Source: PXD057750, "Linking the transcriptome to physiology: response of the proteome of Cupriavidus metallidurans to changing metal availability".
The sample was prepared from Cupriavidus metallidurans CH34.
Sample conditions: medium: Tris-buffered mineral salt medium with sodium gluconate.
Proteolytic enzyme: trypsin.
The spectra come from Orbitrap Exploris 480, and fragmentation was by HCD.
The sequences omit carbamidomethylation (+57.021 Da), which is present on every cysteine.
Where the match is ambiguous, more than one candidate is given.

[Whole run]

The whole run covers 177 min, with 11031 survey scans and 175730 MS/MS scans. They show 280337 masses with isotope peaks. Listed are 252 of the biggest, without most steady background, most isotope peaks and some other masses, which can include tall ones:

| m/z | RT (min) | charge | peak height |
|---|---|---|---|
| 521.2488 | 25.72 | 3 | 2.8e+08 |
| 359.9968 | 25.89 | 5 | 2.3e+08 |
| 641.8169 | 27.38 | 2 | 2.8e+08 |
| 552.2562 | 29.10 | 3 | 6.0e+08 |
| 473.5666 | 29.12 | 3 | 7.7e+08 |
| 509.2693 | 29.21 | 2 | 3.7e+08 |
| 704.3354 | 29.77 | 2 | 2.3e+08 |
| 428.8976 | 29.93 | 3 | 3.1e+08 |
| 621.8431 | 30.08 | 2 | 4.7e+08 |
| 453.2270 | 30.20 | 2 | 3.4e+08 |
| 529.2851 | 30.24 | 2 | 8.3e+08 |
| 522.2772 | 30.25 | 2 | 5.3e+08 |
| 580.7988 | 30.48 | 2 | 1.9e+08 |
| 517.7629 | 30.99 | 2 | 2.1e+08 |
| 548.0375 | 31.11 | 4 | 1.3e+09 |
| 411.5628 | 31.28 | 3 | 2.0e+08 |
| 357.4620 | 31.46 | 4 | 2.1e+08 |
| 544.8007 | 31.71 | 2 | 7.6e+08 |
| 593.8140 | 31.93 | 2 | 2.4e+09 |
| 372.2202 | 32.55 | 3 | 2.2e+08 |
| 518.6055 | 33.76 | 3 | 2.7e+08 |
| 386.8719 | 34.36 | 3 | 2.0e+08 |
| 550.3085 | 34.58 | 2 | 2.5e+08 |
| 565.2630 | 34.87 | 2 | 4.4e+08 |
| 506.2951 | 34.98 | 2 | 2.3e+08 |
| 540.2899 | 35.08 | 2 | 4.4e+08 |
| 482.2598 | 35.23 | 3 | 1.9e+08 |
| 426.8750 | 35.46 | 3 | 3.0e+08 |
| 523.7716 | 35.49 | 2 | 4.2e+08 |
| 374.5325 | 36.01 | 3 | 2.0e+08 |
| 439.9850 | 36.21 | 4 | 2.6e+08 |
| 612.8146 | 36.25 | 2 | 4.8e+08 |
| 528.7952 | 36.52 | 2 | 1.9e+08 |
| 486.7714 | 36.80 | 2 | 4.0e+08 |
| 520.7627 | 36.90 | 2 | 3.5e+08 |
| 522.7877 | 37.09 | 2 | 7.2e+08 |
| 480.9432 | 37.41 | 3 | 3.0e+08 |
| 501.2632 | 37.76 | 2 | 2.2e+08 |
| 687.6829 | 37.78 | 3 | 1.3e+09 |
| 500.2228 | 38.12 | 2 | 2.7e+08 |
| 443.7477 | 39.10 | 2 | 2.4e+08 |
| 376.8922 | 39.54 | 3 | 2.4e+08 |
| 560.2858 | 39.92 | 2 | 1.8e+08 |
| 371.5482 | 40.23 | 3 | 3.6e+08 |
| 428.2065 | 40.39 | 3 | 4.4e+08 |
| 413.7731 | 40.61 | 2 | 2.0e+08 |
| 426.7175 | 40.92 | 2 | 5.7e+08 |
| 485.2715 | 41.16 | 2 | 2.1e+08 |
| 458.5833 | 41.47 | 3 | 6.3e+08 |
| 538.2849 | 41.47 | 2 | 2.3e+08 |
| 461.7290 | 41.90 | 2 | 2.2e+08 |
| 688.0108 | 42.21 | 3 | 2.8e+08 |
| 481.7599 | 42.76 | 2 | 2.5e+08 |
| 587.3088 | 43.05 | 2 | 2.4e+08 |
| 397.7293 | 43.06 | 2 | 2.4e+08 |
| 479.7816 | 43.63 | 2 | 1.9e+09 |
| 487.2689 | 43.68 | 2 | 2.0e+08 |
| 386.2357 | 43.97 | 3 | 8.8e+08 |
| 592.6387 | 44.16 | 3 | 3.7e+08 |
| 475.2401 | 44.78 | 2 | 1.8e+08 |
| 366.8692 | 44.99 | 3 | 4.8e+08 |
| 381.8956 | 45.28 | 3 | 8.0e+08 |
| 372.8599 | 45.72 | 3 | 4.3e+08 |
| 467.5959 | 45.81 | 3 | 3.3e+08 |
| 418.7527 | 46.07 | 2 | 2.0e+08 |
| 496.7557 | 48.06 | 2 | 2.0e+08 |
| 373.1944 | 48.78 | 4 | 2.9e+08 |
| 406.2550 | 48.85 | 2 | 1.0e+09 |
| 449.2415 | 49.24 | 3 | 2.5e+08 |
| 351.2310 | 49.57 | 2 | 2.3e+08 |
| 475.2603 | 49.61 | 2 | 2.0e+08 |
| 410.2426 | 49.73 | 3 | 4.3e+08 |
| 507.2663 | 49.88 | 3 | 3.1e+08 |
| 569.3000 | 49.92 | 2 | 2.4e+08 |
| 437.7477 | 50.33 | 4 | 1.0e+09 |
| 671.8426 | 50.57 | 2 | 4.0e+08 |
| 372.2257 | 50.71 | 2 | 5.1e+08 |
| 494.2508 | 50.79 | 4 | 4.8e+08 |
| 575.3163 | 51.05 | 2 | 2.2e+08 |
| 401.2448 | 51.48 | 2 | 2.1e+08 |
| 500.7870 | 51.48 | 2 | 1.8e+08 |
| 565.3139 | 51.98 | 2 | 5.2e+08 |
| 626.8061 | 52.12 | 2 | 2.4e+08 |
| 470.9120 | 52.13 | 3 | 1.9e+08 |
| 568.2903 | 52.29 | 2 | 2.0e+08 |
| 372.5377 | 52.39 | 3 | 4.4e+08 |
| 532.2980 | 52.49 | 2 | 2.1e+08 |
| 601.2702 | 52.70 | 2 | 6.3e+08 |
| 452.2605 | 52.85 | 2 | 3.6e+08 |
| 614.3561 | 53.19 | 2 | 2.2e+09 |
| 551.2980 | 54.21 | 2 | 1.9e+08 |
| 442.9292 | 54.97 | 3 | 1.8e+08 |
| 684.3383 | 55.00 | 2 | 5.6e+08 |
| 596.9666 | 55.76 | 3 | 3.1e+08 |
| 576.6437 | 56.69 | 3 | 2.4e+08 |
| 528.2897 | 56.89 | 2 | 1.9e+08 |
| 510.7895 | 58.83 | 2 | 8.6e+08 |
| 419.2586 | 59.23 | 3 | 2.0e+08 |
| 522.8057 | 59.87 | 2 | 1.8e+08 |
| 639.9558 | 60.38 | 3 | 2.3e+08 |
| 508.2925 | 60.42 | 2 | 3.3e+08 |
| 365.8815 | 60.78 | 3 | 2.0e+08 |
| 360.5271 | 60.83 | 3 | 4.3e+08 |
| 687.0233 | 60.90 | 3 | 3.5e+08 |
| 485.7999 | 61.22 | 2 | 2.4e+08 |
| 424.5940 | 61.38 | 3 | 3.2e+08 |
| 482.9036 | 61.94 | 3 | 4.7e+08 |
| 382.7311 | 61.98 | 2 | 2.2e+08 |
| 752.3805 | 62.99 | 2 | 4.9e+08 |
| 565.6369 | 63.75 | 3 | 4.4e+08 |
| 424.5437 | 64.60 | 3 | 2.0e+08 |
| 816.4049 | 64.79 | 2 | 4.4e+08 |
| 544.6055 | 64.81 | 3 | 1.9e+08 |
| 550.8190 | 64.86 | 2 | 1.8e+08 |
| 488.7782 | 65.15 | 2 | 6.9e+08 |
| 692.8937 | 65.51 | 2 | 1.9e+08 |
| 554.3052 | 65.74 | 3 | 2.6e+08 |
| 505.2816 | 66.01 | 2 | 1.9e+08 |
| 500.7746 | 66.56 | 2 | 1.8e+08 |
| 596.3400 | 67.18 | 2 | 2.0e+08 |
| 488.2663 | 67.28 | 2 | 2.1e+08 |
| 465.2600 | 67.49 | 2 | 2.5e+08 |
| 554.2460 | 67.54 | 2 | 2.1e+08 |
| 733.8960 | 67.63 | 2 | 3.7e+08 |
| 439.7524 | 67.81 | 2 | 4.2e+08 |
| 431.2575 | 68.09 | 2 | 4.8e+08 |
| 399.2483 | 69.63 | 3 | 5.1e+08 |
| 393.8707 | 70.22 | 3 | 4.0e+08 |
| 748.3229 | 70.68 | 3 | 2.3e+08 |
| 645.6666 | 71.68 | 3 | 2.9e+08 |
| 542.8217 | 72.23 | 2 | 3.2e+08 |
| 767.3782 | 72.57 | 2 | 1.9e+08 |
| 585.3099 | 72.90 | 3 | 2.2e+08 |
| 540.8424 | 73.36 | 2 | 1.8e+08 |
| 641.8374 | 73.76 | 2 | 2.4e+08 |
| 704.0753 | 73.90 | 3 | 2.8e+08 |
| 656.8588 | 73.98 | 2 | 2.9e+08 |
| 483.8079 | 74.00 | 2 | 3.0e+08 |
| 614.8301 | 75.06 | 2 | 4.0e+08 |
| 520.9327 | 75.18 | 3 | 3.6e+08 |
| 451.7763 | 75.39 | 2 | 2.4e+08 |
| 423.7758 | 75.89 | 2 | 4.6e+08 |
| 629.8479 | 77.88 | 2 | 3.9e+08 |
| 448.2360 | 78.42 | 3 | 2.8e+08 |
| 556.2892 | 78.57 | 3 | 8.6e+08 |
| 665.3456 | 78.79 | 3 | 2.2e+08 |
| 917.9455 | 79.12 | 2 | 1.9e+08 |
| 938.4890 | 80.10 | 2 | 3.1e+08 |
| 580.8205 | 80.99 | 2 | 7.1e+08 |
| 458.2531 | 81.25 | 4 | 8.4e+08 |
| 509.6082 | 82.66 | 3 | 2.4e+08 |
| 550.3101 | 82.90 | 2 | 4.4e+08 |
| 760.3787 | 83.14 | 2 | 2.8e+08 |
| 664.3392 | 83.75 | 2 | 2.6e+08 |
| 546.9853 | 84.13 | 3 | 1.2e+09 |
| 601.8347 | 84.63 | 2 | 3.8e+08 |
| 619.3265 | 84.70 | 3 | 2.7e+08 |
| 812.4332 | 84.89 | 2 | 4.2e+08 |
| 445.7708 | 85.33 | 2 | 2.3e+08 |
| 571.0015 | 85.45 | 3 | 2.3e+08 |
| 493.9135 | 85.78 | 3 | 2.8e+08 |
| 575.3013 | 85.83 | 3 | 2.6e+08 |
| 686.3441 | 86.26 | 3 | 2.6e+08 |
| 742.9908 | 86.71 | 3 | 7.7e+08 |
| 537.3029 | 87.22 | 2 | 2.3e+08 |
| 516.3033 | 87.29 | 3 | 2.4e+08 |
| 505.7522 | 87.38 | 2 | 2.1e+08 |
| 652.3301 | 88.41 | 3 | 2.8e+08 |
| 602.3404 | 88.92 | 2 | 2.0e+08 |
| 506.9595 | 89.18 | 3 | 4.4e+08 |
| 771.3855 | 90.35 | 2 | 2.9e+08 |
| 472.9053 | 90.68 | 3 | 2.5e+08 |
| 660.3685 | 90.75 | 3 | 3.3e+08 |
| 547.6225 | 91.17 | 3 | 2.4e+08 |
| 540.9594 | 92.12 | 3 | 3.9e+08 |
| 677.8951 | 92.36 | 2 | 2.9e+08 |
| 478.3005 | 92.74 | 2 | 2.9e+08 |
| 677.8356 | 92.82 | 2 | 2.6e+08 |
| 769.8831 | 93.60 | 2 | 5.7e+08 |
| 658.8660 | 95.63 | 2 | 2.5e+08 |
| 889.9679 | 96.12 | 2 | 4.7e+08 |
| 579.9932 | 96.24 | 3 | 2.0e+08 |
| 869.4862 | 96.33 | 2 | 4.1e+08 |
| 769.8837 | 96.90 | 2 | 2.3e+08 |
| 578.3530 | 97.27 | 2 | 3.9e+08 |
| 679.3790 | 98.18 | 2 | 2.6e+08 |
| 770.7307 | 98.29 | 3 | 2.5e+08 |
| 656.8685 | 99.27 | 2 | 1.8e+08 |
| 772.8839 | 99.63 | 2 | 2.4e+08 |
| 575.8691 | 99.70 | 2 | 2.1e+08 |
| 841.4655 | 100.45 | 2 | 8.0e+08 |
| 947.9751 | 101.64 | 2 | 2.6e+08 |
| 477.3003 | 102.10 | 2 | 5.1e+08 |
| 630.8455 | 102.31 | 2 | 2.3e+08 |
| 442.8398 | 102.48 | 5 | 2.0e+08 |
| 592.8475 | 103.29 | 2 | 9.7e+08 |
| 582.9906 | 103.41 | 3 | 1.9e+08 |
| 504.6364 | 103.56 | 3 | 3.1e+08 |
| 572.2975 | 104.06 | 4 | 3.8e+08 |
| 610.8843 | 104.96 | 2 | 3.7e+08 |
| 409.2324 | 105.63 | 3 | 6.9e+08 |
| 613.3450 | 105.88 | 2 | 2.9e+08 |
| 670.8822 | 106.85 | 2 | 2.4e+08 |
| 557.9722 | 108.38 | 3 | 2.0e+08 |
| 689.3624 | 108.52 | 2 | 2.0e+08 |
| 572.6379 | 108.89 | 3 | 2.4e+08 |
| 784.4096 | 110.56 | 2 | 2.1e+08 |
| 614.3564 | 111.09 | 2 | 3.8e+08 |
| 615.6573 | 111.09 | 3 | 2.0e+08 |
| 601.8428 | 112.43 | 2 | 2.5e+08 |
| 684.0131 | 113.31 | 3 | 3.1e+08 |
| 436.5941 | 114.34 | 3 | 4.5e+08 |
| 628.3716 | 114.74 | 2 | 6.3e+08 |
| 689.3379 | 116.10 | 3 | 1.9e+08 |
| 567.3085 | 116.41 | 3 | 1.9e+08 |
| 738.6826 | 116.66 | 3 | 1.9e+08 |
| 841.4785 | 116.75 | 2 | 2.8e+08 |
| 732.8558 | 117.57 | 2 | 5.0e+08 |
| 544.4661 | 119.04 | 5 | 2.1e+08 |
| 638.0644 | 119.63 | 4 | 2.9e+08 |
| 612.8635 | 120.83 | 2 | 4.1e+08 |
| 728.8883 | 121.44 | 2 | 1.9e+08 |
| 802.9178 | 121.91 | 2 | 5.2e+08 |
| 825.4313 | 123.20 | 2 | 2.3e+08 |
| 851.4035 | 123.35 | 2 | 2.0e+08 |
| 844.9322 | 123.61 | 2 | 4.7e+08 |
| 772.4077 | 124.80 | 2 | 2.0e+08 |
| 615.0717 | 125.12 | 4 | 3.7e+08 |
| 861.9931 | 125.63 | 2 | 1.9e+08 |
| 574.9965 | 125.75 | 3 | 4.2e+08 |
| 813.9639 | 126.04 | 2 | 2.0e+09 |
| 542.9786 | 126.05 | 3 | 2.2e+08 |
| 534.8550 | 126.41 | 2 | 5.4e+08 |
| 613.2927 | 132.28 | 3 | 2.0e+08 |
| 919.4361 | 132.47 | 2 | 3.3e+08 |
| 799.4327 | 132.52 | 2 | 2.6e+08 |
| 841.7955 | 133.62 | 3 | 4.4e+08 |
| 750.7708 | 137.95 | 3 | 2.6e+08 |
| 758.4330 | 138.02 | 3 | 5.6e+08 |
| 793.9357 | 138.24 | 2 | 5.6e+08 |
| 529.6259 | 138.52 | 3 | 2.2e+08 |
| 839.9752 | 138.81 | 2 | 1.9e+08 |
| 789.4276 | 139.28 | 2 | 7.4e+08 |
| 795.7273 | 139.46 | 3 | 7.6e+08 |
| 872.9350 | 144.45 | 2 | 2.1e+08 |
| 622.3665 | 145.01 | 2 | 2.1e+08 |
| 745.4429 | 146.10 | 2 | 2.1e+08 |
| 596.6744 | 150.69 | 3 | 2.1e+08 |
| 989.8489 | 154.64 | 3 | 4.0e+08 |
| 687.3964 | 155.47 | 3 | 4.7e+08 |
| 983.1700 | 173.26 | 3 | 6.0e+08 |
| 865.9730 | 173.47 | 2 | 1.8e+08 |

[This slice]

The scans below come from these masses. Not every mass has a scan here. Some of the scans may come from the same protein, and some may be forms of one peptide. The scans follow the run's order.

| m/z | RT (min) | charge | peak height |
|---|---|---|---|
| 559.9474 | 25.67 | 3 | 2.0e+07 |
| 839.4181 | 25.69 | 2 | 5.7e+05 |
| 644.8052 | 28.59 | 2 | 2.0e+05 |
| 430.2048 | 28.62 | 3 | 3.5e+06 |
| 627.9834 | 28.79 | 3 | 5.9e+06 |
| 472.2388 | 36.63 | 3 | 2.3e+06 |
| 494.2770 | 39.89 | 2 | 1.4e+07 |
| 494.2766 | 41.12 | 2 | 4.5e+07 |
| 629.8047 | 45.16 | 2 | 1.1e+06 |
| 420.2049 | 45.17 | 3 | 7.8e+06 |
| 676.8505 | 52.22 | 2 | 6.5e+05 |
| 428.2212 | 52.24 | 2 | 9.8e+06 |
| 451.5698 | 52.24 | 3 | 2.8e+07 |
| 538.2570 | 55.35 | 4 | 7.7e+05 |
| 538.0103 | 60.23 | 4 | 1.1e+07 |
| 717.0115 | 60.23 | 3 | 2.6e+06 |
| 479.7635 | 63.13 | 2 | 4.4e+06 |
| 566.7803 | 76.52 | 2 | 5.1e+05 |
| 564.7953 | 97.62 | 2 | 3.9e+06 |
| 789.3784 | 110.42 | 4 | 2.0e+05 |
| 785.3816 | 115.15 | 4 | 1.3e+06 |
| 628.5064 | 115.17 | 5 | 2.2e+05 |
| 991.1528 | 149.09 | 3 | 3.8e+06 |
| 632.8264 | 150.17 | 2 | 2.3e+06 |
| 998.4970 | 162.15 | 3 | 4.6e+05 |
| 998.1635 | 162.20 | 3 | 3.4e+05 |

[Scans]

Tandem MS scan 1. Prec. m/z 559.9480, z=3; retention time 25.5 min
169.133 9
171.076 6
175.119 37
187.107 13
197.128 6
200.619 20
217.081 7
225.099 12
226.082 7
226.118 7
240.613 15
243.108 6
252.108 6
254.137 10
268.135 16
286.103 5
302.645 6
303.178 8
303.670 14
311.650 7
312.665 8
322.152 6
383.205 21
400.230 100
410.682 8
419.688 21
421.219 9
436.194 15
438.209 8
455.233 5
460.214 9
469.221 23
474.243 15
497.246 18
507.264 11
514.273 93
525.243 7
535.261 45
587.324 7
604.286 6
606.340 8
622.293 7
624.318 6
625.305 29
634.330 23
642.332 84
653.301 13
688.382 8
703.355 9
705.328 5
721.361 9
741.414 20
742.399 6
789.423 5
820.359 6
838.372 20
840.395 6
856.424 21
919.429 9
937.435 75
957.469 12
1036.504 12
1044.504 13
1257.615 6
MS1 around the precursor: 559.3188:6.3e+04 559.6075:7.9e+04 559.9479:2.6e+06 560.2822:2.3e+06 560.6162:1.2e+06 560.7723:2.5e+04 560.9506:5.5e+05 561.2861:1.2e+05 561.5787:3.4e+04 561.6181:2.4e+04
Likeliest peptide: VPSHNVSTDVQNPQR
Assignment confidence: high
Source protein: Citrate lyase beta subunit (CitE) (Rmet_2490, Q1LKF9)
Fragment ions: 169.133 (a2); 175.119 (y1); 187.107 (internal-VS); 197.128 (b2); 200.619 (y3++); 217.081 (internal-TD); 225.099 (internal-SH); 226.118 (internal-PQ); 243.108 (internal-QN); 252.108 (internal-HN); 268.135 (b5++); 303.178 (y2); 322.152 (internal-PSH); 383.205 (y3-NH3); 400.230 (y3); 421.219 (b4); 436.194 (internal-PSHN); 438.209 (internal-SHNV); 460.214 (b9-H2O++); 469.221 (b9++); 497.246 (y4-NH3); 507.264 (a5); 514.273 (y4); 535.261 (b5); 622.293 (internal-PSHNVS); 625.305 (y5-NH3); 634.330 (b6); 642.332 (y5); 703.355 (b7-H2O); 721.361 (b7); 856.424 (y7); 919.429 (b9-H2O); 937.435 (b9); 957.469 (y8); 1036.504 (b10); 1044.504 (y9); 1257.615 (y11)

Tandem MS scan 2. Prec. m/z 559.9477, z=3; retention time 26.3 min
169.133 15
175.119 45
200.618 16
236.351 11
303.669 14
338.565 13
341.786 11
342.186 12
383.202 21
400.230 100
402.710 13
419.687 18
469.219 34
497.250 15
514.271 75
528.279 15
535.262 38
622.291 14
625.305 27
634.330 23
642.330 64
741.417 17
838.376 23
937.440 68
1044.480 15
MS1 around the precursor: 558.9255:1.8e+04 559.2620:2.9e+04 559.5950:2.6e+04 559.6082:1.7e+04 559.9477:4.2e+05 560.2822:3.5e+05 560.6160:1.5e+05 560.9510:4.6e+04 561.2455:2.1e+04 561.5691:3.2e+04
The same precursor as scan 1. Recurring here: that scan's b6, b9, b9++, y1, y3, y3++, y4 and y5.
Likeliest peptide: VPSHNVSTDVQNPQR
Assignment confidence: high
Source protein: Citrate lyase beta subunit (CitE) (Rmet_2490, Q1LKF9)
Fragment ions: 169.133 (a2); 175.119 (y1); 200.618 (y3++); 383.202 (y3-NH3); 400.230 (y3); 469.219 (b9++); 497.250 (y4-NH3); 514.271 (y4); 535.262 (b5); 622.291 (internal-PSHNVS); 625.305 (y5-NH3); 634.330 (b6); 642.330 (y5); 937.440 (b9)

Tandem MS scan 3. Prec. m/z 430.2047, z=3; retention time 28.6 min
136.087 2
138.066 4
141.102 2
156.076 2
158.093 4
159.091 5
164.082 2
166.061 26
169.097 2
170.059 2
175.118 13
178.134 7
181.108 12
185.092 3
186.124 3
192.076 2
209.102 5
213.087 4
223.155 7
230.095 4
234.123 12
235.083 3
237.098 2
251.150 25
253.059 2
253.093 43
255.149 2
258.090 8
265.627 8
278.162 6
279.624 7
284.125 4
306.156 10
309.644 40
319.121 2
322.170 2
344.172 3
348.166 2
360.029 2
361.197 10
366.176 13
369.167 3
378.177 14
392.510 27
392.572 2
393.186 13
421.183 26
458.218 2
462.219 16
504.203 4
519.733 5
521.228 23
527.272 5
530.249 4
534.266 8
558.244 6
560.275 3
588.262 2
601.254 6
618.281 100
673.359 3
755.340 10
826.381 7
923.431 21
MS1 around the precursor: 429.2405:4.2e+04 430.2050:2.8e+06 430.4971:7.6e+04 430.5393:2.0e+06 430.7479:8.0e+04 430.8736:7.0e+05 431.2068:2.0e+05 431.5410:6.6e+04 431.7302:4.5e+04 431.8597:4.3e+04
Likeliest peptide: IHDPAHPCWR
Assignment confidence: high
Source protein: Citrate lyase beta subunit (CitE) (Rmet_2490, Q1LKF9)
Fragment ions: 141.102 (internal-PA-CO); 158.093 (y1-NH3); 159.091 (Imm-W); 169.097 (internal-PA); 175.118 (y1); 181.108 (internal-AH-CO); 185.092 (internal-DP-CO); 209.102 (internal-AH); 213.087 (internal-DP); 223.155 (a2); 230.095 (internal-PC-CO); 251.150 (b2); 253.093 (internal-HD); 258.090 (internal-PC); 284.125 (internal-DPA); 306.156 (internal-PAH); 309.644 (y4++); 344.172 (y2-NH3); 348.166 (b3-H2O); 361.197 (y2); 366.176 (b3); 378.177 (y5++); 392.510 (y9+++); 421.183 (internal-HDPA); 462.219 (y7++); 504.203 (y3-NH3); 519.733 (y8++); 521.228 (y3); 534.266 (b5); 588.262 (y9++); 601.254 (y4-NH3); 618.281 (y4); 755.340 (y5); 826.381 (y6); 923.431 (y7)

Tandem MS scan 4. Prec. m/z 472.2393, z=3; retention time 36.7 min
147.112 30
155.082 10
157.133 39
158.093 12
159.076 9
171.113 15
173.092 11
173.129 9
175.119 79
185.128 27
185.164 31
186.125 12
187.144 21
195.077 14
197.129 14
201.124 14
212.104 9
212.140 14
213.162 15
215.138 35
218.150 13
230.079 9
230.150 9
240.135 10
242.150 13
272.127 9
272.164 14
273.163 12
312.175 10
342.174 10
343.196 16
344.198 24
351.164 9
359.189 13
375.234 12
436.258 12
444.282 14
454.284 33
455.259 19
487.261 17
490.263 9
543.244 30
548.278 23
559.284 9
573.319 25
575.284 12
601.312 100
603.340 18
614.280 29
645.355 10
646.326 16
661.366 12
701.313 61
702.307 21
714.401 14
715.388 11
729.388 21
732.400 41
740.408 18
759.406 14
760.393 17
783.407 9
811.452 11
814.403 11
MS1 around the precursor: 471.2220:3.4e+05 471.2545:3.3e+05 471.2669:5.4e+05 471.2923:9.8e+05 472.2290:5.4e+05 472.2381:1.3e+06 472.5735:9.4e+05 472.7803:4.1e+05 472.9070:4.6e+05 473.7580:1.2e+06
Likeliest peptide: RAMLEISAACHR
Assignment confidence: high
Source protein: Citrate lyase beta subunit (CitE) (Rmet_2490, Q1LKF9)
Fragment ions: 158.093 (y1-NH3); 175.119 (y1); 272.127 (y4++); 312.175 (y2); 343.196 (internal-ISAA); 351.164 (y6++); 359.189 (b3); 487.261 (internal-MLEI); 543.244 (y4); 573.319 (a5); 601.312 (b5); 614.280 (y5); 701.313 (y6); 714.401 (b6); 783.407 (b7-H2O); 814.403 (y7)

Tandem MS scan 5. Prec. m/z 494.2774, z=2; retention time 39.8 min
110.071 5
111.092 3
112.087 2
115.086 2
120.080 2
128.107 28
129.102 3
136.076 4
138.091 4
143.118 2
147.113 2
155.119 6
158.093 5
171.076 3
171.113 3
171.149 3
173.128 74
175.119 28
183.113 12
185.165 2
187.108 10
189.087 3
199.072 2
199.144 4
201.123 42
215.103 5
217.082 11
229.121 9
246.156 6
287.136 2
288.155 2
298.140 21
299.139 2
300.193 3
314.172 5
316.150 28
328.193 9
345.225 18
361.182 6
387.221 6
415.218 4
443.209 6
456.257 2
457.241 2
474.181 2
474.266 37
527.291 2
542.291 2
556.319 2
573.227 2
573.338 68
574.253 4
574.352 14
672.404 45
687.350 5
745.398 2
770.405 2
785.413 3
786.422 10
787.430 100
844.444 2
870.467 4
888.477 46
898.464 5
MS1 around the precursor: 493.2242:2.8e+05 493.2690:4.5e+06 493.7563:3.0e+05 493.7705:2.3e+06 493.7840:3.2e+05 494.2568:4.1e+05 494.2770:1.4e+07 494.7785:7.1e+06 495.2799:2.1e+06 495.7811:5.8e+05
Likeliest peptide: VTDVVEVAR
Assignment confidence: high
Source protein: Citrate lyase beta subunit (CitE) (Rmet_2490, Q1LKF9)
Fragment ions: 112.087 (Imm-R-NH3); 143.118 (internal-VA-CO); 158.093 (y1-NH3); 171.113 (internal-VA); 171.149 (internal-VV-CO); 173.128 (a2); 175.119 (y1); 183.113 (b2-H2O); 187.108 (internal-DV-CO); 189.087 (internal-TD-CO); 199.072 (internal-TD-H2O); 199.144 (internal-VV); 201.123 (b2); 215.103 (internal-DV); 217.082 (internal-TD); 229.121 (y4-NH3++); 246.156 (y2); 288.155 (a3); 298.140 (b3-H2O); 314.172 (internal-DVV); 316.150 (b3); 345.225 (y3); 387.221 (a4); 415.218 (b4); 456.257 (y4-H2O); 457.241 (y4-NH3); 474.266 (y4); 573.338 (y5); 672.404 (y6); 770.405 (y7-NH3); 787.430 (y7); 870.467 (y8-H2O); 888.477 (y8)

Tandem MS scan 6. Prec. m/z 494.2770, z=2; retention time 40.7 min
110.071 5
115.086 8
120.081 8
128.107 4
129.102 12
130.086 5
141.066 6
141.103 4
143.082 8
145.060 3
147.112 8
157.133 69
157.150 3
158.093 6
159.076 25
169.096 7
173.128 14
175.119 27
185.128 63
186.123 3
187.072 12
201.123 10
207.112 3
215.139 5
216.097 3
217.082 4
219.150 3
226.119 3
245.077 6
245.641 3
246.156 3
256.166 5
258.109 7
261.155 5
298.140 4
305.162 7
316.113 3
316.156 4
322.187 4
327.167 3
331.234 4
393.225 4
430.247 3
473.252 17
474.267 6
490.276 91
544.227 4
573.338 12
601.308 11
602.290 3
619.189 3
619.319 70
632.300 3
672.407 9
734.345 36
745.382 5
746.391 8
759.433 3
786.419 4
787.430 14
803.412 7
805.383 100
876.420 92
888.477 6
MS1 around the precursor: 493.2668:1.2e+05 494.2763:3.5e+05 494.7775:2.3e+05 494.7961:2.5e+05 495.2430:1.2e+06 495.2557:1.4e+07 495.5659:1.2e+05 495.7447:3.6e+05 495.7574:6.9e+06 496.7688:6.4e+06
The same precursor as scan 5. Shared peaks include that scan's b2, y1, y2, y4, y5, y6, y7 and y8.
Likeliest peptide: VTDVVEVAR
Assignment confidence: fairly high
Source protein: Citrate lyase beta subunit (CitE) (Rmet_2490, Q1LKF9)
Fragment ions: 158.093 (y1-NH3); 173.128 (a2); 175.119 (y1); 201.123 (b2); 246.156 (y2); 298.140 (b3-H2O); 474.267 (y4); 573.338 (y5); 672.407 (y6); 787.430 (y7); 888.477 (y8)
Further peaks fit a co-eluting peptide: IAADEPAFR, 2+, precursor 495.26. Ions: 185.128 (b2); 256.166 (b3); 322.187 (y2); 393.225 (y3); 490.276 (y4); 619.319 (y5); 734.345 (y6); 805.383 (y7); 876.420 (y8)

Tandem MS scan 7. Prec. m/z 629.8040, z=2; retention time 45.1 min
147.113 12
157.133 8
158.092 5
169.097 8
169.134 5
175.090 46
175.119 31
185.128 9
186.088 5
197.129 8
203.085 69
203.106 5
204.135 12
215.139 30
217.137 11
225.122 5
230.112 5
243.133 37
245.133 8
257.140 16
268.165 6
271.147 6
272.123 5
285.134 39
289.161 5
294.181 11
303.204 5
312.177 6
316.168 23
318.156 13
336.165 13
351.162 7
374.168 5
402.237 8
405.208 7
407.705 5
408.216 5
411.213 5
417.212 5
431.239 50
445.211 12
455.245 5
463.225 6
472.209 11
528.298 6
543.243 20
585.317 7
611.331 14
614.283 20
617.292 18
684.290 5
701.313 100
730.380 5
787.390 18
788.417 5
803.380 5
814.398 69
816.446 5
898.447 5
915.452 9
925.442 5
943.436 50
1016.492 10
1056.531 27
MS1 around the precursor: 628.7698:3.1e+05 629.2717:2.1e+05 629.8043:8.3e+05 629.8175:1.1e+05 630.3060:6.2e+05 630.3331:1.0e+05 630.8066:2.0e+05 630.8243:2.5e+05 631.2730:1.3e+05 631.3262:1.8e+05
Compared with scan 4, the neutral mass is about 156.10 Da lighter. The peaks in common include that scan's y1, y2, y4, y5, y6, y6++ and y7. Moved by the same mass: scan 4's b3 to 203.085 (b2 here), b5 to 445.211 (b4 here).
Likeliest peptide: AMLEISAACHR
Assignment confidence: high
Source protein: Citrate lyase beta subunit (CitE) (Rmet_2490, Q1LKF9)
Fragment ions: 158.092 (y1-NH3); 175.090 (a2); 175.119 (y1); 203.085 (b2); 217.137 (internal-ML-CO); 230.112 (internal-SAA); 245.133 (internal-ML); 312.177 (y2); 316.168 (b3); 351.162 (y6++); 407.705 (y7++); 445.211 (b4); 463.225 (y8-H2O++); 472.209 (y3); 543.243 (y4); 614.283 (y5); 684.290 (y6-NH3); 701.313 (y6); 787.390 (b8); 814.398 (y7); 925.442 (y8-H2O); 943.436 (y8); 1056.531 (y9)
Further peaks fit a co-eluting peptide: ELTQGLPDTER, 2+, precursor 629.82. Ions: 243.133 (b2); 405.208 (y3); 617.292 (y5); 915.452 (y8); 1016.492 (y9)

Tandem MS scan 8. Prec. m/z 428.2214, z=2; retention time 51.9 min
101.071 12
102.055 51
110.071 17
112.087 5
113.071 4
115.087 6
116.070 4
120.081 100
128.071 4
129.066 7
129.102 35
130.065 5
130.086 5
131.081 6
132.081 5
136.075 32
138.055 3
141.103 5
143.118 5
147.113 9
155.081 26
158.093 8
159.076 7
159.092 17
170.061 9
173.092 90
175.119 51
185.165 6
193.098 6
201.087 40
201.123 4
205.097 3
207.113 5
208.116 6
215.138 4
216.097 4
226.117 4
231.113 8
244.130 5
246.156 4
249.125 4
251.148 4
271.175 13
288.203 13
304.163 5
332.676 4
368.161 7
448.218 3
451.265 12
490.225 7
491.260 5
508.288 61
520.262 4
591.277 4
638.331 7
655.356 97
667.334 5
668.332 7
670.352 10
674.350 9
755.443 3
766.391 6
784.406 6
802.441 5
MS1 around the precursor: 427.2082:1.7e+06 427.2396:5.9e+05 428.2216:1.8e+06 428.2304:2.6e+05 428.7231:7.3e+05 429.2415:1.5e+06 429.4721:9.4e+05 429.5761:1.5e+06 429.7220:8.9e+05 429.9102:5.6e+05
Likeliest peptide: AEFGYLR
Assignment confidence: high
Source protein: Citrate lyase beta subunit (CitE) (Rmet_2490, Q1LKF9)
Fragment ions: 102.055 (Imm-E); 112.087 (Imm-R-NH3); 120.081 (Imm-F); 136.075 (Imm-Y); 158.093 (y1-NH3); 173.092 (a2); 175.119 (y1); 201.087 (b2); 205.097 (internal-FG); 271.175 (y2-NH3); 288.203 (y2); 368.161 (internal-FGY); 451.265 (y3); 491.260 (y4-NH3); 508.288 (y4); 638.331 (y5-NH3); 655.356 (y5); 766.391 (y6-H2O); 784.406 (y6)

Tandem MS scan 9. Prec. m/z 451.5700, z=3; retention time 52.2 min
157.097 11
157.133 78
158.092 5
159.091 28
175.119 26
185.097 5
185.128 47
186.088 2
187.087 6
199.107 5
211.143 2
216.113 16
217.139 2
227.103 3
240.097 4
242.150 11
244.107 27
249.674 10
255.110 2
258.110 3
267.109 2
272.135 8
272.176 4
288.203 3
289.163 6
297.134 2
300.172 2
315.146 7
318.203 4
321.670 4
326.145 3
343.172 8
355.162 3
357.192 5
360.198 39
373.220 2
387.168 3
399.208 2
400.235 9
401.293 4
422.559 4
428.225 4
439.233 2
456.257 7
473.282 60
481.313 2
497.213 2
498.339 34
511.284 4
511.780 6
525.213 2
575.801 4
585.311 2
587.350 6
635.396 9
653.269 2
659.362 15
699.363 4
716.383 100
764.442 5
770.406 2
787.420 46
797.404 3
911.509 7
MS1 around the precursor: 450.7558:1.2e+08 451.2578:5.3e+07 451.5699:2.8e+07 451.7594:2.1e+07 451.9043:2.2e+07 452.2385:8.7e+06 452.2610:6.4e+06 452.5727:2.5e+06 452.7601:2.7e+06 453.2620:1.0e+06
Likeliest peptide: SPEQFEHPLIR
Assignment confidence: high
Source protein: Citrate lyase beta subunit (CitE) (Rmet_2490, Q1LKF9)
Fragment ions: 157.097 (a2); 158.092 (y1-NH3); 175.119 (y1); 249.674 (y4++); 288.203 (y2); 318.203 (y5++); 422.559 (y10+++); 456.257 (y7++); 481.313 (y4-NH3); 498.339 (y4); 511.284 (y8-H2O++); 575.801 (y9-H2O++); 635.396 (y5); 764.442 (y6); 911.509 (y7)

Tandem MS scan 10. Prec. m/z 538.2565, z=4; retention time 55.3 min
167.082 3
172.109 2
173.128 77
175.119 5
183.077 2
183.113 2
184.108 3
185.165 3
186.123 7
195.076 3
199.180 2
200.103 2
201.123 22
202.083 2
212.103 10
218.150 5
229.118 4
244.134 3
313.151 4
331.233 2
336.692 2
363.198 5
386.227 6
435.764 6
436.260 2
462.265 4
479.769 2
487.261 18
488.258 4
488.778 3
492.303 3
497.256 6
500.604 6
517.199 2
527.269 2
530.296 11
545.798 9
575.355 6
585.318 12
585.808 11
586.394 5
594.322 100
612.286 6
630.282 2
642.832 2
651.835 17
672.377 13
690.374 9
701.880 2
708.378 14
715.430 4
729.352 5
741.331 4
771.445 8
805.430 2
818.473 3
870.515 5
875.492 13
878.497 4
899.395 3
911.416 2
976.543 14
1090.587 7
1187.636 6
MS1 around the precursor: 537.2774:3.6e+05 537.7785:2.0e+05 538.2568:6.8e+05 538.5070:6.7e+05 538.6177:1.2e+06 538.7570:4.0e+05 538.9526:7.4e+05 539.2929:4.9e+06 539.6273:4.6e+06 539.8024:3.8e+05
Likeliest peptide: EHATLCAQLINSAEN(+0.98)AHNR
Assignment confidence: low
Source protein: Citrate lyase beta subunit (CitE) (Rmet_2490, Q1LKF9), if the peptide is right
Fragment ions: 175.119 (y1); 497.256 (y4); 612.286 (y5); 741.331 (y6); 899.395 (y8); 911.416 (b8)

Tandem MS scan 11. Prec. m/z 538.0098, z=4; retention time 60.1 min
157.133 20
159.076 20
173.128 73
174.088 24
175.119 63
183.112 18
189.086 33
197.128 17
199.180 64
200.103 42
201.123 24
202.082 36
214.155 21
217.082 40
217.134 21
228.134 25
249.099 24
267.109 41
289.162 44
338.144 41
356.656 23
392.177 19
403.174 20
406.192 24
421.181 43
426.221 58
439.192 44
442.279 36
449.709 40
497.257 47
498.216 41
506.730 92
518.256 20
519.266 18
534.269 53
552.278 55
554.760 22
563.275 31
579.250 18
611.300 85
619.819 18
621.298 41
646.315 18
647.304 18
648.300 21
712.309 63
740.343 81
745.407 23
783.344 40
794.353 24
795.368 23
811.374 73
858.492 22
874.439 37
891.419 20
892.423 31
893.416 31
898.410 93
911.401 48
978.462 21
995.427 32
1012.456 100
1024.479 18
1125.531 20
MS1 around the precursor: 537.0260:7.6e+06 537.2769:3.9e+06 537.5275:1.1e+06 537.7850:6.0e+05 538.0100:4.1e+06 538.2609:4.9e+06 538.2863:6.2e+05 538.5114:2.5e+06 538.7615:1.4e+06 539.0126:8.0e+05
Likeliest peptide: EHATLCAQLINSAENAHNR
Assignment confidence: high
Source protein: Citrate lyase beta subunit (CitE) (Rmet_2490, Q1LKF9)
Fragment ions: 159.076 (internal-SA); 174.088 (internal-NS-CO); 175.119 (y1); 200.103 (internal-AQ); 202.082 (internal-NS); 228.134 (internal-IN); 249.099 (b2-H2O); 267.109 (b2); 289.162 (y2); 338.144 (b3); 356.656 (b6++); 392.177 (b7++); 406.192 (y7++); 421.181 (b4-H2O); 426.221 (y3); 439.192 (b4); 449.709 (y8++); 497.257 (y4); 498.216 (y9-NH3++); 506.730 (y9++); 534.269 (b5-H2O); 552.278 (b5); 554.760 (y10-NH3++); 563.275 (y10++); 611.300 (y5); 619.819 (y11++); 712.309 (b6); 740.343 (y6); 783.344 (b7); 794.353 (y7-NH3); 811.374 (y7); 898.410 (y8); 911.401 (b8); 995.427 (y9-NH3); 1012.456 (y9); 1024.479 (b9); 1125.531 (y10)

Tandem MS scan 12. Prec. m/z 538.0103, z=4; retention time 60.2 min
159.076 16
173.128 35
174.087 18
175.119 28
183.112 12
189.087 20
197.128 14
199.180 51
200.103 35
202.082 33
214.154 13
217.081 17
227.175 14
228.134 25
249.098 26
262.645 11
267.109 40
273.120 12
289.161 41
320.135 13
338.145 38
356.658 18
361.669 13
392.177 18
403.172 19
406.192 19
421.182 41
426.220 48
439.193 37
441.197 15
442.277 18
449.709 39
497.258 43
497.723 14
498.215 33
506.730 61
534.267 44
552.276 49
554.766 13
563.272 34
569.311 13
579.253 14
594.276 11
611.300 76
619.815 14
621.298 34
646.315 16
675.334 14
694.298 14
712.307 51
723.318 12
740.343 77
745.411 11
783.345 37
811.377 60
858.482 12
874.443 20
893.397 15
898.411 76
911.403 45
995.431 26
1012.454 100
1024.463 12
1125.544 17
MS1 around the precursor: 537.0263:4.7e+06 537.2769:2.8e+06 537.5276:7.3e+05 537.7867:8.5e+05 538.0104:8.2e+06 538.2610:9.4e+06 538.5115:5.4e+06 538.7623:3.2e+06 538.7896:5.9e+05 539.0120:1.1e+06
The same precursor as scan 11 and at about the same time. Recurring here: that scan's y7++, y8, y8++, y9, y9++, y10, y10++ and y11++.
Likeliest peptide: EHATLCAQLINSAENAHNR
Assignment confidence: high
Source protein: Citrate lyase beta subunit (CitE) (Rmet_2490, Q1LKF9)
Fragment ions: 159.076 (internal-SA); 174.087 (internal-NS-CO); 175.119 (y1); 199.180 (internal-LI-CO); 200.103 (internal-AQ); 202.082 (internal-NS); 227.175 (internal-LI); 228.134 (internal-IN); 249.098 (b2-H2O); 267.109 (b2); 273.120 (internal-NSA); 289.161 (y2); 320.135 (b3-H2O); 338.145 (b3); 356.658 (b6++); 361.669 (y6-H2O++); 392.177 (b7++); 406.192 (y7++); 421.182 (b4-H2O); 426.220 (y3); 439.193 (b4); 441.197 (y8-NH3++); 449.709 (y8++); 497.258 (y4); 497.723 (y9-H2O++); 498.215 (y9-NH3++); 506.730 (y9++); 534.267 (b5-H2O); 552.276 (b5); 563.272 (y10++); 594.276 (y5-NH3); 611.300 (y5); 619.815 (y11++); 675.334 (y12-NH3++); 694.298 (b6-H2O); 712.307 (b6); 723.318 (y6-NH3); 740.343 (y6); 783.345 (b7); 811.377 (y7); 893.397 (b8-H2O); 898.411 (y8); 911.403 (b8); 995.431 (y9-NH3); 1012.454 (y9); 1125.544 (y10)

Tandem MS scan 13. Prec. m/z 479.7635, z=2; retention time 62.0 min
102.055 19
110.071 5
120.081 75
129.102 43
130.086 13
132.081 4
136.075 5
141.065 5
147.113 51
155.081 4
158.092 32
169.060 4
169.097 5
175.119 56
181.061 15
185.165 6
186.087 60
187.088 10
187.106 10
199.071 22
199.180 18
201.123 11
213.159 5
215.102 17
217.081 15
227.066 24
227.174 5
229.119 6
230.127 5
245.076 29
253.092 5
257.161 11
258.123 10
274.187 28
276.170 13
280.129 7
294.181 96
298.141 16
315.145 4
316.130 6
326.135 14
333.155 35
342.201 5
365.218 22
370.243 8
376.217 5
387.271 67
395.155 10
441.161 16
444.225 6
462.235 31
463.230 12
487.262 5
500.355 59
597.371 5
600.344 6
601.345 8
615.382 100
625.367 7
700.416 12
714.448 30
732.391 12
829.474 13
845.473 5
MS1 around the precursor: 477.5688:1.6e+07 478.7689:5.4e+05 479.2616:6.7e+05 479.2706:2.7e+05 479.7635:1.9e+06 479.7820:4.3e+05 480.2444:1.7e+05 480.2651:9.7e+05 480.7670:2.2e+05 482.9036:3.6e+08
Likeliest peptide: EDVDILVR
Assignment confidence: high
Source protein: Citrate lyase beta subunit (CitE) (Rmet_2490, Q1LKF9)
Fragment ions: 102.055 (a1); 158.092 (y1-NH3); 175.119 (y1); 185.165 (internal-LV-CO); 187.106 (internal-DV-CO); 199.180 (internal-IL-CO); 201.123 (internal-DI-CO); 213.159 (internal-LV); 215.102 (internal-DV); 217.081 (a2); 227.066 (b2-H2O); 227.174 (internal-IL); 229.119 (internal-DI); 245.076 (b2); 257.161 (y2-NH3); 274.187 (y2); 326.135 (b3-H2O); 342.201 (internal-DIL); 370.243 (y3-NH3); 387.271 (y3); 441.161 (b4-H2O); 500.355 (y4); 597.371 (y5-H2O); 615.382 (y5); 714.448 (y6); 829.474 (y7)

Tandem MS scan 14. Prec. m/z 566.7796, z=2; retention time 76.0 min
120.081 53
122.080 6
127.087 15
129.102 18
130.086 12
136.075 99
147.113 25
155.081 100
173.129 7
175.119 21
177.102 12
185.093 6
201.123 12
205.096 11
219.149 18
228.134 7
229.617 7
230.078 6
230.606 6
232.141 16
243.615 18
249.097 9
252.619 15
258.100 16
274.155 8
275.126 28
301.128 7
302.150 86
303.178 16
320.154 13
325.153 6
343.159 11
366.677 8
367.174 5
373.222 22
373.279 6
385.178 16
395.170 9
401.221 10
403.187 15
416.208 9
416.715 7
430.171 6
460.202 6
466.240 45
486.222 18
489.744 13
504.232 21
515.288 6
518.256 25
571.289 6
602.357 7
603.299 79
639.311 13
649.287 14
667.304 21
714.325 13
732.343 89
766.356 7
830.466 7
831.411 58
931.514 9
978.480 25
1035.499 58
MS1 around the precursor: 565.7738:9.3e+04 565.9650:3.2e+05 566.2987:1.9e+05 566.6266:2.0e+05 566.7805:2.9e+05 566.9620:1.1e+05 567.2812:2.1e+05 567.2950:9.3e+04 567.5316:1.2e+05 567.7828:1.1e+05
Likeliest peptide: none found

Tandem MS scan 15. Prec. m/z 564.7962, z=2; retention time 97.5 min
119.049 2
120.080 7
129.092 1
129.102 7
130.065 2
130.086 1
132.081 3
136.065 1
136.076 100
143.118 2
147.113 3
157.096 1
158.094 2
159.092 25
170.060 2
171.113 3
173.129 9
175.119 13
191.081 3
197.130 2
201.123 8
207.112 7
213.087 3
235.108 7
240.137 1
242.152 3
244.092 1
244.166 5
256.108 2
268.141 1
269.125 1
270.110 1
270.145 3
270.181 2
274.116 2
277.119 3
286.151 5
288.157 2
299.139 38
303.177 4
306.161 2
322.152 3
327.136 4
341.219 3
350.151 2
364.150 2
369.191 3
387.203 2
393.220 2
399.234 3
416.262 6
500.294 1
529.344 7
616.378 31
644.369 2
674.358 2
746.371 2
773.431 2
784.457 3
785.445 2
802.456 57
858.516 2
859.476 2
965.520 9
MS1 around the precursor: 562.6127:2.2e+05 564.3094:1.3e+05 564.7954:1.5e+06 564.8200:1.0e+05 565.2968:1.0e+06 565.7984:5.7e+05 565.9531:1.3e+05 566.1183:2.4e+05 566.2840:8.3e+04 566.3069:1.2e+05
Likeliest peptide: YYWSLLQR
Assignment confidence: high
Source protein: Citrate lyase beta subunit (CitE) (Rmet_2490, Q1LKF9)
Fragment ions: 136.076 (Imm-Y); 158.094 (y1-NH3); 159.092 (Imm-W); 173.129 (internal-SL-CO); 175.119 (y1); 201.123 (internal-SL); 242.152 (internal-LQ); 256.108 (internal-WS-H2O); 274.116 (internal-WS); 286.151 (y2-NH3); 299.139 (a2); 303.177 (y2); 322.152 (internal-YW-CO); 327.136 (b2); 350.151 (internal-YW); 369.191 (internal-WSL-H2O); 387.203 (internal-WSL); 393.220 (y6-NH3++); 399.234 (y3-NH3); 416.262 (y3); 529.344 (y4); 616.378 (y5); 802.456 (y6); 965.520 (y7)

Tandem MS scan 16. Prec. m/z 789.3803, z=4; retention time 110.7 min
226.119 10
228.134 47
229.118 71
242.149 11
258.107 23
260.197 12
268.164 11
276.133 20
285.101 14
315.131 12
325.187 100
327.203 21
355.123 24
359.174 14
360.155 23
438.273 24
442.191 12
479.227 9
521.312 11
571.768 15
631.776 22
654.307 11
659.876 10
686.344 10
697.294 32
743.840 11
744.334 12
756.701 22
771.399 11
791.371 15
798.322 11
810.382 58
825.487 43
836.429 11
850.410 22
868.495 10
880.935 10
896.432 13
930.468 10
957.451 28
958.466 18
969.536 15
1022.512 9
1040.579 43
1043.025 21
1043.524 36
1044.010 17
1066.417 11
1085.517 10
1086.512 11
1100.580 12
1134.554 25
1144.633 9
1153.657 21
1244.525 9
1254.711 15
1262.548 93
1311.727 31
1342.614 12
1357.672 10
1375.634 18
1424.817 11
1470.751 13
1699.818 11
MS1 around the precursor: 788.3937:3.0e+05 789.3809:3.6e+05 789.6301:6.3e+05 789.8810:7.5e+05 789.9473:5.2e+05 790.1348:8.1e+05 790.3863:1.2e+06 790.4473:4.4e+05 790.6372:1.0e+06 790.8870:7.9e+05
Likeliest peptide: M(+15.99)HPSEVLFQGEAIPVQLPVCDHYAGSEK
Assignment confidence: fairly high
Source protein: Citrate lyase beta subunit (CitE) (Rmet_2490, Q1LKF9)
Fragment ions: 258.107 (internal-GEA); 285.101 (b2); 315.131 (internal-QGE); 325.187 (internal-PVQ); 438.273 (internal-IPVQ); 479.227 (b8++); 571.768 (b10++); 631.776 (y11++); 654.307 (y6); 697.294 (b6); 743.840 (y13-NH3++); 791.371 (y7); 810.382 (b7); 850.410 (y15++); 957.451 (b8); 1066.417 (y9); 1085.517 (b9); 1086.512 (b9 isotope); 1244.525 (y11-H2O); 1262.548 (y11); 1342.614 (b12); 1375.634 (y12); 1699.818 (y15)

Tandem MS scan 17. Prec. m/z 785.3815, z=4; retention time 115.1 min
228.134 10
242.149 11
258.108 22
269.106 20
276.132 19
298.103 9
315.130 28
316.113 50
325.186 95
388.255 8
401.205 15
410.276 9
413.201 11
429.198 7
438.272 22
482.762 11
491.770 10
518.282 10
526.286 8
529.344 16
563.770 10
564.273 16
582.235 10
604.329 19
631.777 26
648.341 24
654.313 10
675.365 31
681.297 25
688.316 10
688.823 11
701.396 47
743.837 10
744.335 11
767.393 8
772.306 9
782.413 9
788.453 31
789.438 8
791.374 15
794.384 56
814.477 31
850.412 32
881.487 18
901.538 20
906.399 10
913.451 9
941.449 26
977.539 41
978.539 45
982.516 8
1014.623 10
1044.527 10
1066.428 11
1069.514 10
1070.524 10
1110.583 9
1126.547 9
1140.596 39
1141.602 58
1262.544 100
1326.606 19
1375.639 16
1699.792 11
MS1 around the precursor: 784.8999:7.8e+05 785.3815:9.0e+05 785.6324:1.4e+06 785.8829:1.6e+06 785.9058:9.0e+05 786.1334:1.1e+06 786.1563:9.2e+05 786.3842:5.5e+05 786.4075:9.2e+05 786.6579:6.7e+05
Relative to scan 16, this peptide measures about 16.00 Da lighter. Recurring here: that scan's y6, y7, y9, y11, y11++, y12, y15 and y15++. Moved by the same mass: scan 16's b2 to 269.106, b6 to 681.297, b7 to 794.384, b8 to 941.449, b9 to 1069.514.
Likeliest peptide: MHPSEVLFQGEAIPVQLPVCDHYAGSEK
Assignment confidence: high
Source protein: Citrate lyase beta subunit (CitE) (Rmet_2490, Q1LKF9)
Fragment ions: 258.108 (internal-GEA); 269.106 (b2); 315.130 (internal-QGE); 325.186 (internal-PVQ); 413.201 (internal-PSEV); 438.272 (internal-IPVQ); 526.286 (internal-PSEVL); 563.770 (b10++); 582.235 (b5); 631.777 (y11++); 654.313 (y6); 681.297 (b6); 688.316 (y12++); 688.823 (y12++ isotope); 743.837 (y13-NH3++); 744.335 (y13-NH3++ isotope); 772.306 (internal-PVCDHY); 791.374 (y7); 794.384 (b7); 850.412 (y15++); 906.399 (y8); 941.449 (b8); 1066.428 (y9); 1069.514 (b9); 1070.524 (b9 isotope); 1126.547 (b10); 1262.544 (y11); 1326.606 (b12); 1375.639 (y12); 1699.792 (y15)

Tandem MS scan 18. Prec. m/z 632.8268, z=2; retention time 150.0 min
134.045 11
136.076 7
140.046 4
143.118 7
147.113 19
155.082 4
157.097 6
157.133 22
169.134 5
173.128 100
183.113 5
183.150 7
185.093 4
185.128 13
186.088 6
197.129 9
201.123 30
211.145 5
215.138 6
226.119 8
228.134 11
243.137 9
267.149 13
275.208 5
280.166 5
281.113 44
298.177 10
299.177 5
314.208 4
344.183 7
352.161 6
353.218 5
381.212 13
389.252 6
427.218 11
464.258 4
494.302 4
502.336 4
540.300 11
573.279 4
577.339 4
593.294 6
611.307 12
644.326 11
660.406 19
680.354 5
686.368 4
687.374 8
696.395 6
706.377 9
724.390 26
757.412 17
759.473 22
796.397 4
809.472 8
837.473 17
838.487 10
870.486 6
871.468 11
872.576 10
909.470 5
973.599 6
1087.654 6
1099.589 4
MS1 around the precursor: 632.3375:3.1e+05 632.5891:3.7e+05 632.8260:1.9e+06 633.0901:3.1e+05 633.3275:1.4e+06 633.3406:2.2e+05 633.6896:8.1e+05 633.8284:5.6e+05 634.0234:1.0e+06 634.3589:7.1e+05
Likeliest peptide: LPSPVTELFFD
Assignment confidence: high
Source protein: Citrate lyase beta subunit (CitE) (Rmet_2490, Q1LKF9)
Fragment ions: 134.045 (y1); 183.150 (a2); 211.145 (b2); 280.166 (b3-H2O); 281.113 (y2); 298.177 (b3); 344.183 (internal-TEL); 381.212 (internal-PSPV); 427.218 (internal-PVTE); 494.302 (b5); 540.300 (internal-PVTEL); 577.339 (b6-H2O); 611.307 (internal-PSPVTE); 687.374 (internal-PVTELF); 696.395 (a7); 706.377 (b7-H2O); 724.390 (b7); 809.472 (a8); 837.473 (b8)

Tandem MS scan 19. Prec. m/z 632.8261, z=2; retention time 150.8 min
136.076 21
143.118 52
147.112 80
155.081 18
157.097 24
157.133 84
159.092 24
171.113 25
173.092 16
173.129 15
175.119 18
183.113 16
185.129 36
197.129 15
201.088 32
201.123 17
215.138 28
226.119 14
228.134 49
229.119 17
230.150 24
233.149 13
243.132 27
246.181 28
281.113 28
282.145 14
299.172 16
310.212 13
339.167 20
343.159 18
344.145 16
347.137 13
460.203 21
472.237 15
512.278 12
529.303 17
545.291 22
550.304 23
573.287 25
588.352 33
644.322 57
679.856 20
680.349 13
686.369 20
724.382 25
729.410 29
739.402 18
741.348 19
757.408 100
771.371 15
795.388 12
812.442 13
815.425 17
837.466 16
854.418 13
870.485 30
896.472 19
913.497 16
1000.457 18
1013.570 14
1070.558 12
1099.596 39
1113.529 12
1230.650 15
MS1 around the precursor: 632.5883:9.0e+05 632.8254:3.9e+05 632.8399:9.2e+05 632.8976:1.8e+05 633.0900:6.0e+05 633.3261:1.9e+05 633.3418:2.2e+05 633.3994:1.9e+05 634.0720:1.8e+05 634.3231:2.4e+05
The same precursor as scan 18. Shared peaks include scan 18's b7, b8 and y2.
Likeliest peptide: LPSPVTELFFD
Assignment confidence: fairly high
Source protein: Citrate lyase beta subunit (CitE) (Rmet_2490, Q1LKF9)
Fragment ions: 281.113 (y2); 724.382 (b7); 771.371 (y6); 837.466 (b8)

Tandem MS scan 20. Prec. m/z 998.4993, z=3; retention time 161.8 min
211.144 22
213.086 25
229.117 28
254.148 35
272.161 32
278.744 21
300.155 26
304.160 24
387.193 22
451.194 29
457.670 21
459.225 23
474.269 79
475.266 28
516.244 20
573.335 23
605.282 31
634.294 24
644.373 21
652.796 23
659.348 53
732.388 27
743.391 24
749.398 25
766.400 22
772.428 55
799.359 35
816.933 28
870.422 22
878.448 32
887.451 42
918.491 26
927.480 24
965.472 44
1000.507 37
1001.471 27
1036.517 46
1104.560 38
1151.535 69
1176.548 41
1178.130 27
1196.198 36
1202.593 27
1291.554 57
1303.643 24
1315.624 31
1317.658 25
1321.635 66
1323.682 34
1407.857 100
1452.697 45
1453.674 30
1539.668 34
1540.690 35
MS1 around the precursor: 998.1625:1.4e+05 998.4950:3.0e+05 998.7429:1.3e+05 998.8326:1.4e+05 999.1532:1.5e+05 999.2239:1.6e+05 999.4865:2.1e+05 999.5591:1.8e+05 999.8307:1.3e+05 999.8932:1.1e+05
Likeliest peptide: SLALQQALGPVFDITFDCEDGAAVGLER at M+1
Assignment confidence: fairly high
Source protein: Citrate lyase beta subunit (CitE) (Rmet_2490, Q1LKF9)
Fragment ions: 254.148 (b3-H2O); 272.161 (b3); 300.155 (internal-GLE); 304.160 (y2); 459.225 (internal-PVFD); 474.269 (y4); 573.335 (y5); 644.373 (y6); 772.428 (y8); 870.422 (y9-NH3); 887.451 (y9); 1291.554 (y12); 1323.682 (b13-NH3); 1539.668 (y14)

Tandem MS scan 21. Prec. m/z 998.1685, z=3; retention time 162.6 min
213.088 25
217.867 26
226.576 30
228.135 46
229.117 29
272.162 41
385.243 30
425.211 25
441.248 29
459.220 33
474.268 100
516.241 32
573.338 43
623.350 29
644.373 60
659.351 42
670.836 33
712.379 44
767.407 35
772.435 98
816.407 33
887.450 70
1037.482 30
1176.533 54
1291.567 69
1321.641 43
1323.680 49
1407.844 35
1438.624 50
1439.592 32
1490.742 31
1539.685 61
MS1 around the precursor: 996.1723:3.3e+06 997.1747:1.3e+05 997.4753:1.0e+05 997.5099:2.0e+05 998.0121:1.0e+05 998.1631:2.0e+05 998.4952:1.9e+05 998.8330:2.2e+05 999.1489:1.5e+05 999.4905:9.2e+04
Likeliest peptide: SLALQQALGPVFDITFDCEDGAAVGLER
Assignment confidence: fairly high
Source protein: Citrate lyase beta subunit (CitE) (Rmet_2490, Q1LKF9)
Fragment ions: 228.135 (internal-AVG); 229.117 (internal-DI); 272.162 (b3); 385.243 (b4); 441.248 (internal-ALQQ); 474.268 (y4); 573.338 (y5); 623.350 (b6-H2O); 644.373 (y6); 772.435 (y8); 887.450 (y9); 1176.533 (y11); 1291.567 (y12); 1323.680 (b13-NH3); 1438.624 (y13); 1539.685 (y14)

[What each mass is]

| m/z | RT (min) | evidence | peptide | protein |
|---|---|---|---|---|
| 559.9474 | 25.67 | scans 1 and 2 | VPSHNVSTDVQNPQR | Citrate lyase beta subunit (CitE) (Q1LKF9) |
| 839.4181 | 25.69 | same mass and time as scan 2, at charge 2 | VPSHNVSTDVQNPQR | Citrate lyase beta subunit (CitE) (Q1LKF9) |
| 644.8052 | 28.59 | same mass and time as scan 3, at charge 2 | IHDPAHPCWR | Citrate lyase beta subunit (CitE) (Q1LKF9) |
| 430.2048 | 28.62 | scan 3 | IHDPAHPCWR | Citrate lyase beta subunit (CitE) (Q1LKF9) |
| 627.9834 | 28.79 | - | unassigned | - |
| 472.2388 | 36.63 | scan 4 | RAMLEISAACHR | Citrate lyase beta subunit (CitE) (Q1LKF9) |
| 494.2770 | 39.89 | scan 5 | VTDVVEVAR | Citrate lyase beta subunit (CitE) (Q1LKF9) |
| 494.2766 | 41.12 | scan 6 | VTDVVEVAR | Citrate lyase beta subunit (CitE) (Q1LKF9) |
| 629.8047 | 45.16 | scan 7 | AMLEISAACHR | Citrate lyase beta subunit (CitE) (Q1LKF9) |
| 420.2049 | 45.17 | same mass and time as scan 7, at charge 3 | AMLEISAACHR | Citrate lyase beta subunit (CitE) (Q1LKF9) |
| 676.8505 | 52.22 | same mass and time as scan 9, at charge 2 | SPEQFEHPLIR | Citrate lyase beta subunit (CitE) (Q1LKF9) |
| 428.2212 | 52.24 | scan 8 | AEFGYLR | Citrate lyase beta subunit (CitE) (Q1LKF9) |
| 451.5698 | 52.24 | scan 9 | SPEQFEHPLIR | Citrate lyase beta subunit (CitE) (Q1LKF9) |
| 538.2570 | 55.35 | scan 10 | EHATLCAQLINSAEN(+0.98)AHNR (uncertain) | Citrate lyase beta subunit (CitE) (Q1LKF9), if the peptide is right |
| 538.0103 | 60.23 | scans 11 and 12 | EHATLCAQLINSAENAHNR | Citrate lyase beta subunit (CitE) (Q1LKF9) |
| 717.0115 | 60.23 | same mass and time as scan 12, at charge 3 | EHATLCAQLINSAENAHNR | Citrate lyase beta subunit (CitE) (Q1LKF9) |
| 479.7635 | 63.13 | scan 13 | EDVDILVR | Citrate lyase beta subunit (CitE) (Q1LKF9) |
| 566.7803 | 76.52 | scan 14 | unassigned | - |
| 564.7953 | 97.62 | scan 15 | YYWSLLQR | Citrate lyase beta subunit (CitE) (Q1LKF9) |
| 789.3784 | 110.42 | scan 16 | M(+15.99)HPSEVLFQGEAIPVQLPVCDHYAGSEK | Citrate lyase beta subunit (CitE) (Q1LKF9) |
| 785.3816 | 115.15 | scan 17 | MHPSEVLFQGEAIPVQLPVCDHYAGSEK | Citrate lyase beta subunit (CitE) (Q1LKF9) |
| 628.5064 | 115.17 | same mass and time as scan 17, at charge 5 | MHPSEVLFQGEAIPVQLPVCDHYAGSEK | Citrate lyase beta subunit (CitE) (Q1LKF9) |
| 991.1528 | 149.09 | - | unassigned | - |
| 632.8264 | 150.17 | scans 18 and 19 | LPSPVTELFFD | Citrate lyase beta subunit (CitE) (Q1LKF9) |
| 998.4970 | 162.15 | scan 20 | SLALQQALGPVFDITFDCEDGAAVGLER at M+1 | Citrate lyase beta subunit (CitE) (Q1LKF9) |
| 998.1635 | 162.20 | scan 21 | SLALQQALGPVFDITFDCEDGAAVGLER | Citrate lyase beta subunit (CitE) (Q1LKF9) |

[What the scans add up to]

- Scans 1, 2, 3, 4, 5, 6, 7, 8, 9, 11, 12, 13, 15, 16, 17, 18, 19, 20 and 21: 13 peptides of Citrate lyase beta subunit (CitE) (Rmet_2490, Q1LKF9). These scans cover residues 1-28, 33-79, 84-101, 115-123, 190-212, 216-230, 240-246, 301-308 and 316-326 of its 326 residues. Scan 10 may belong here too.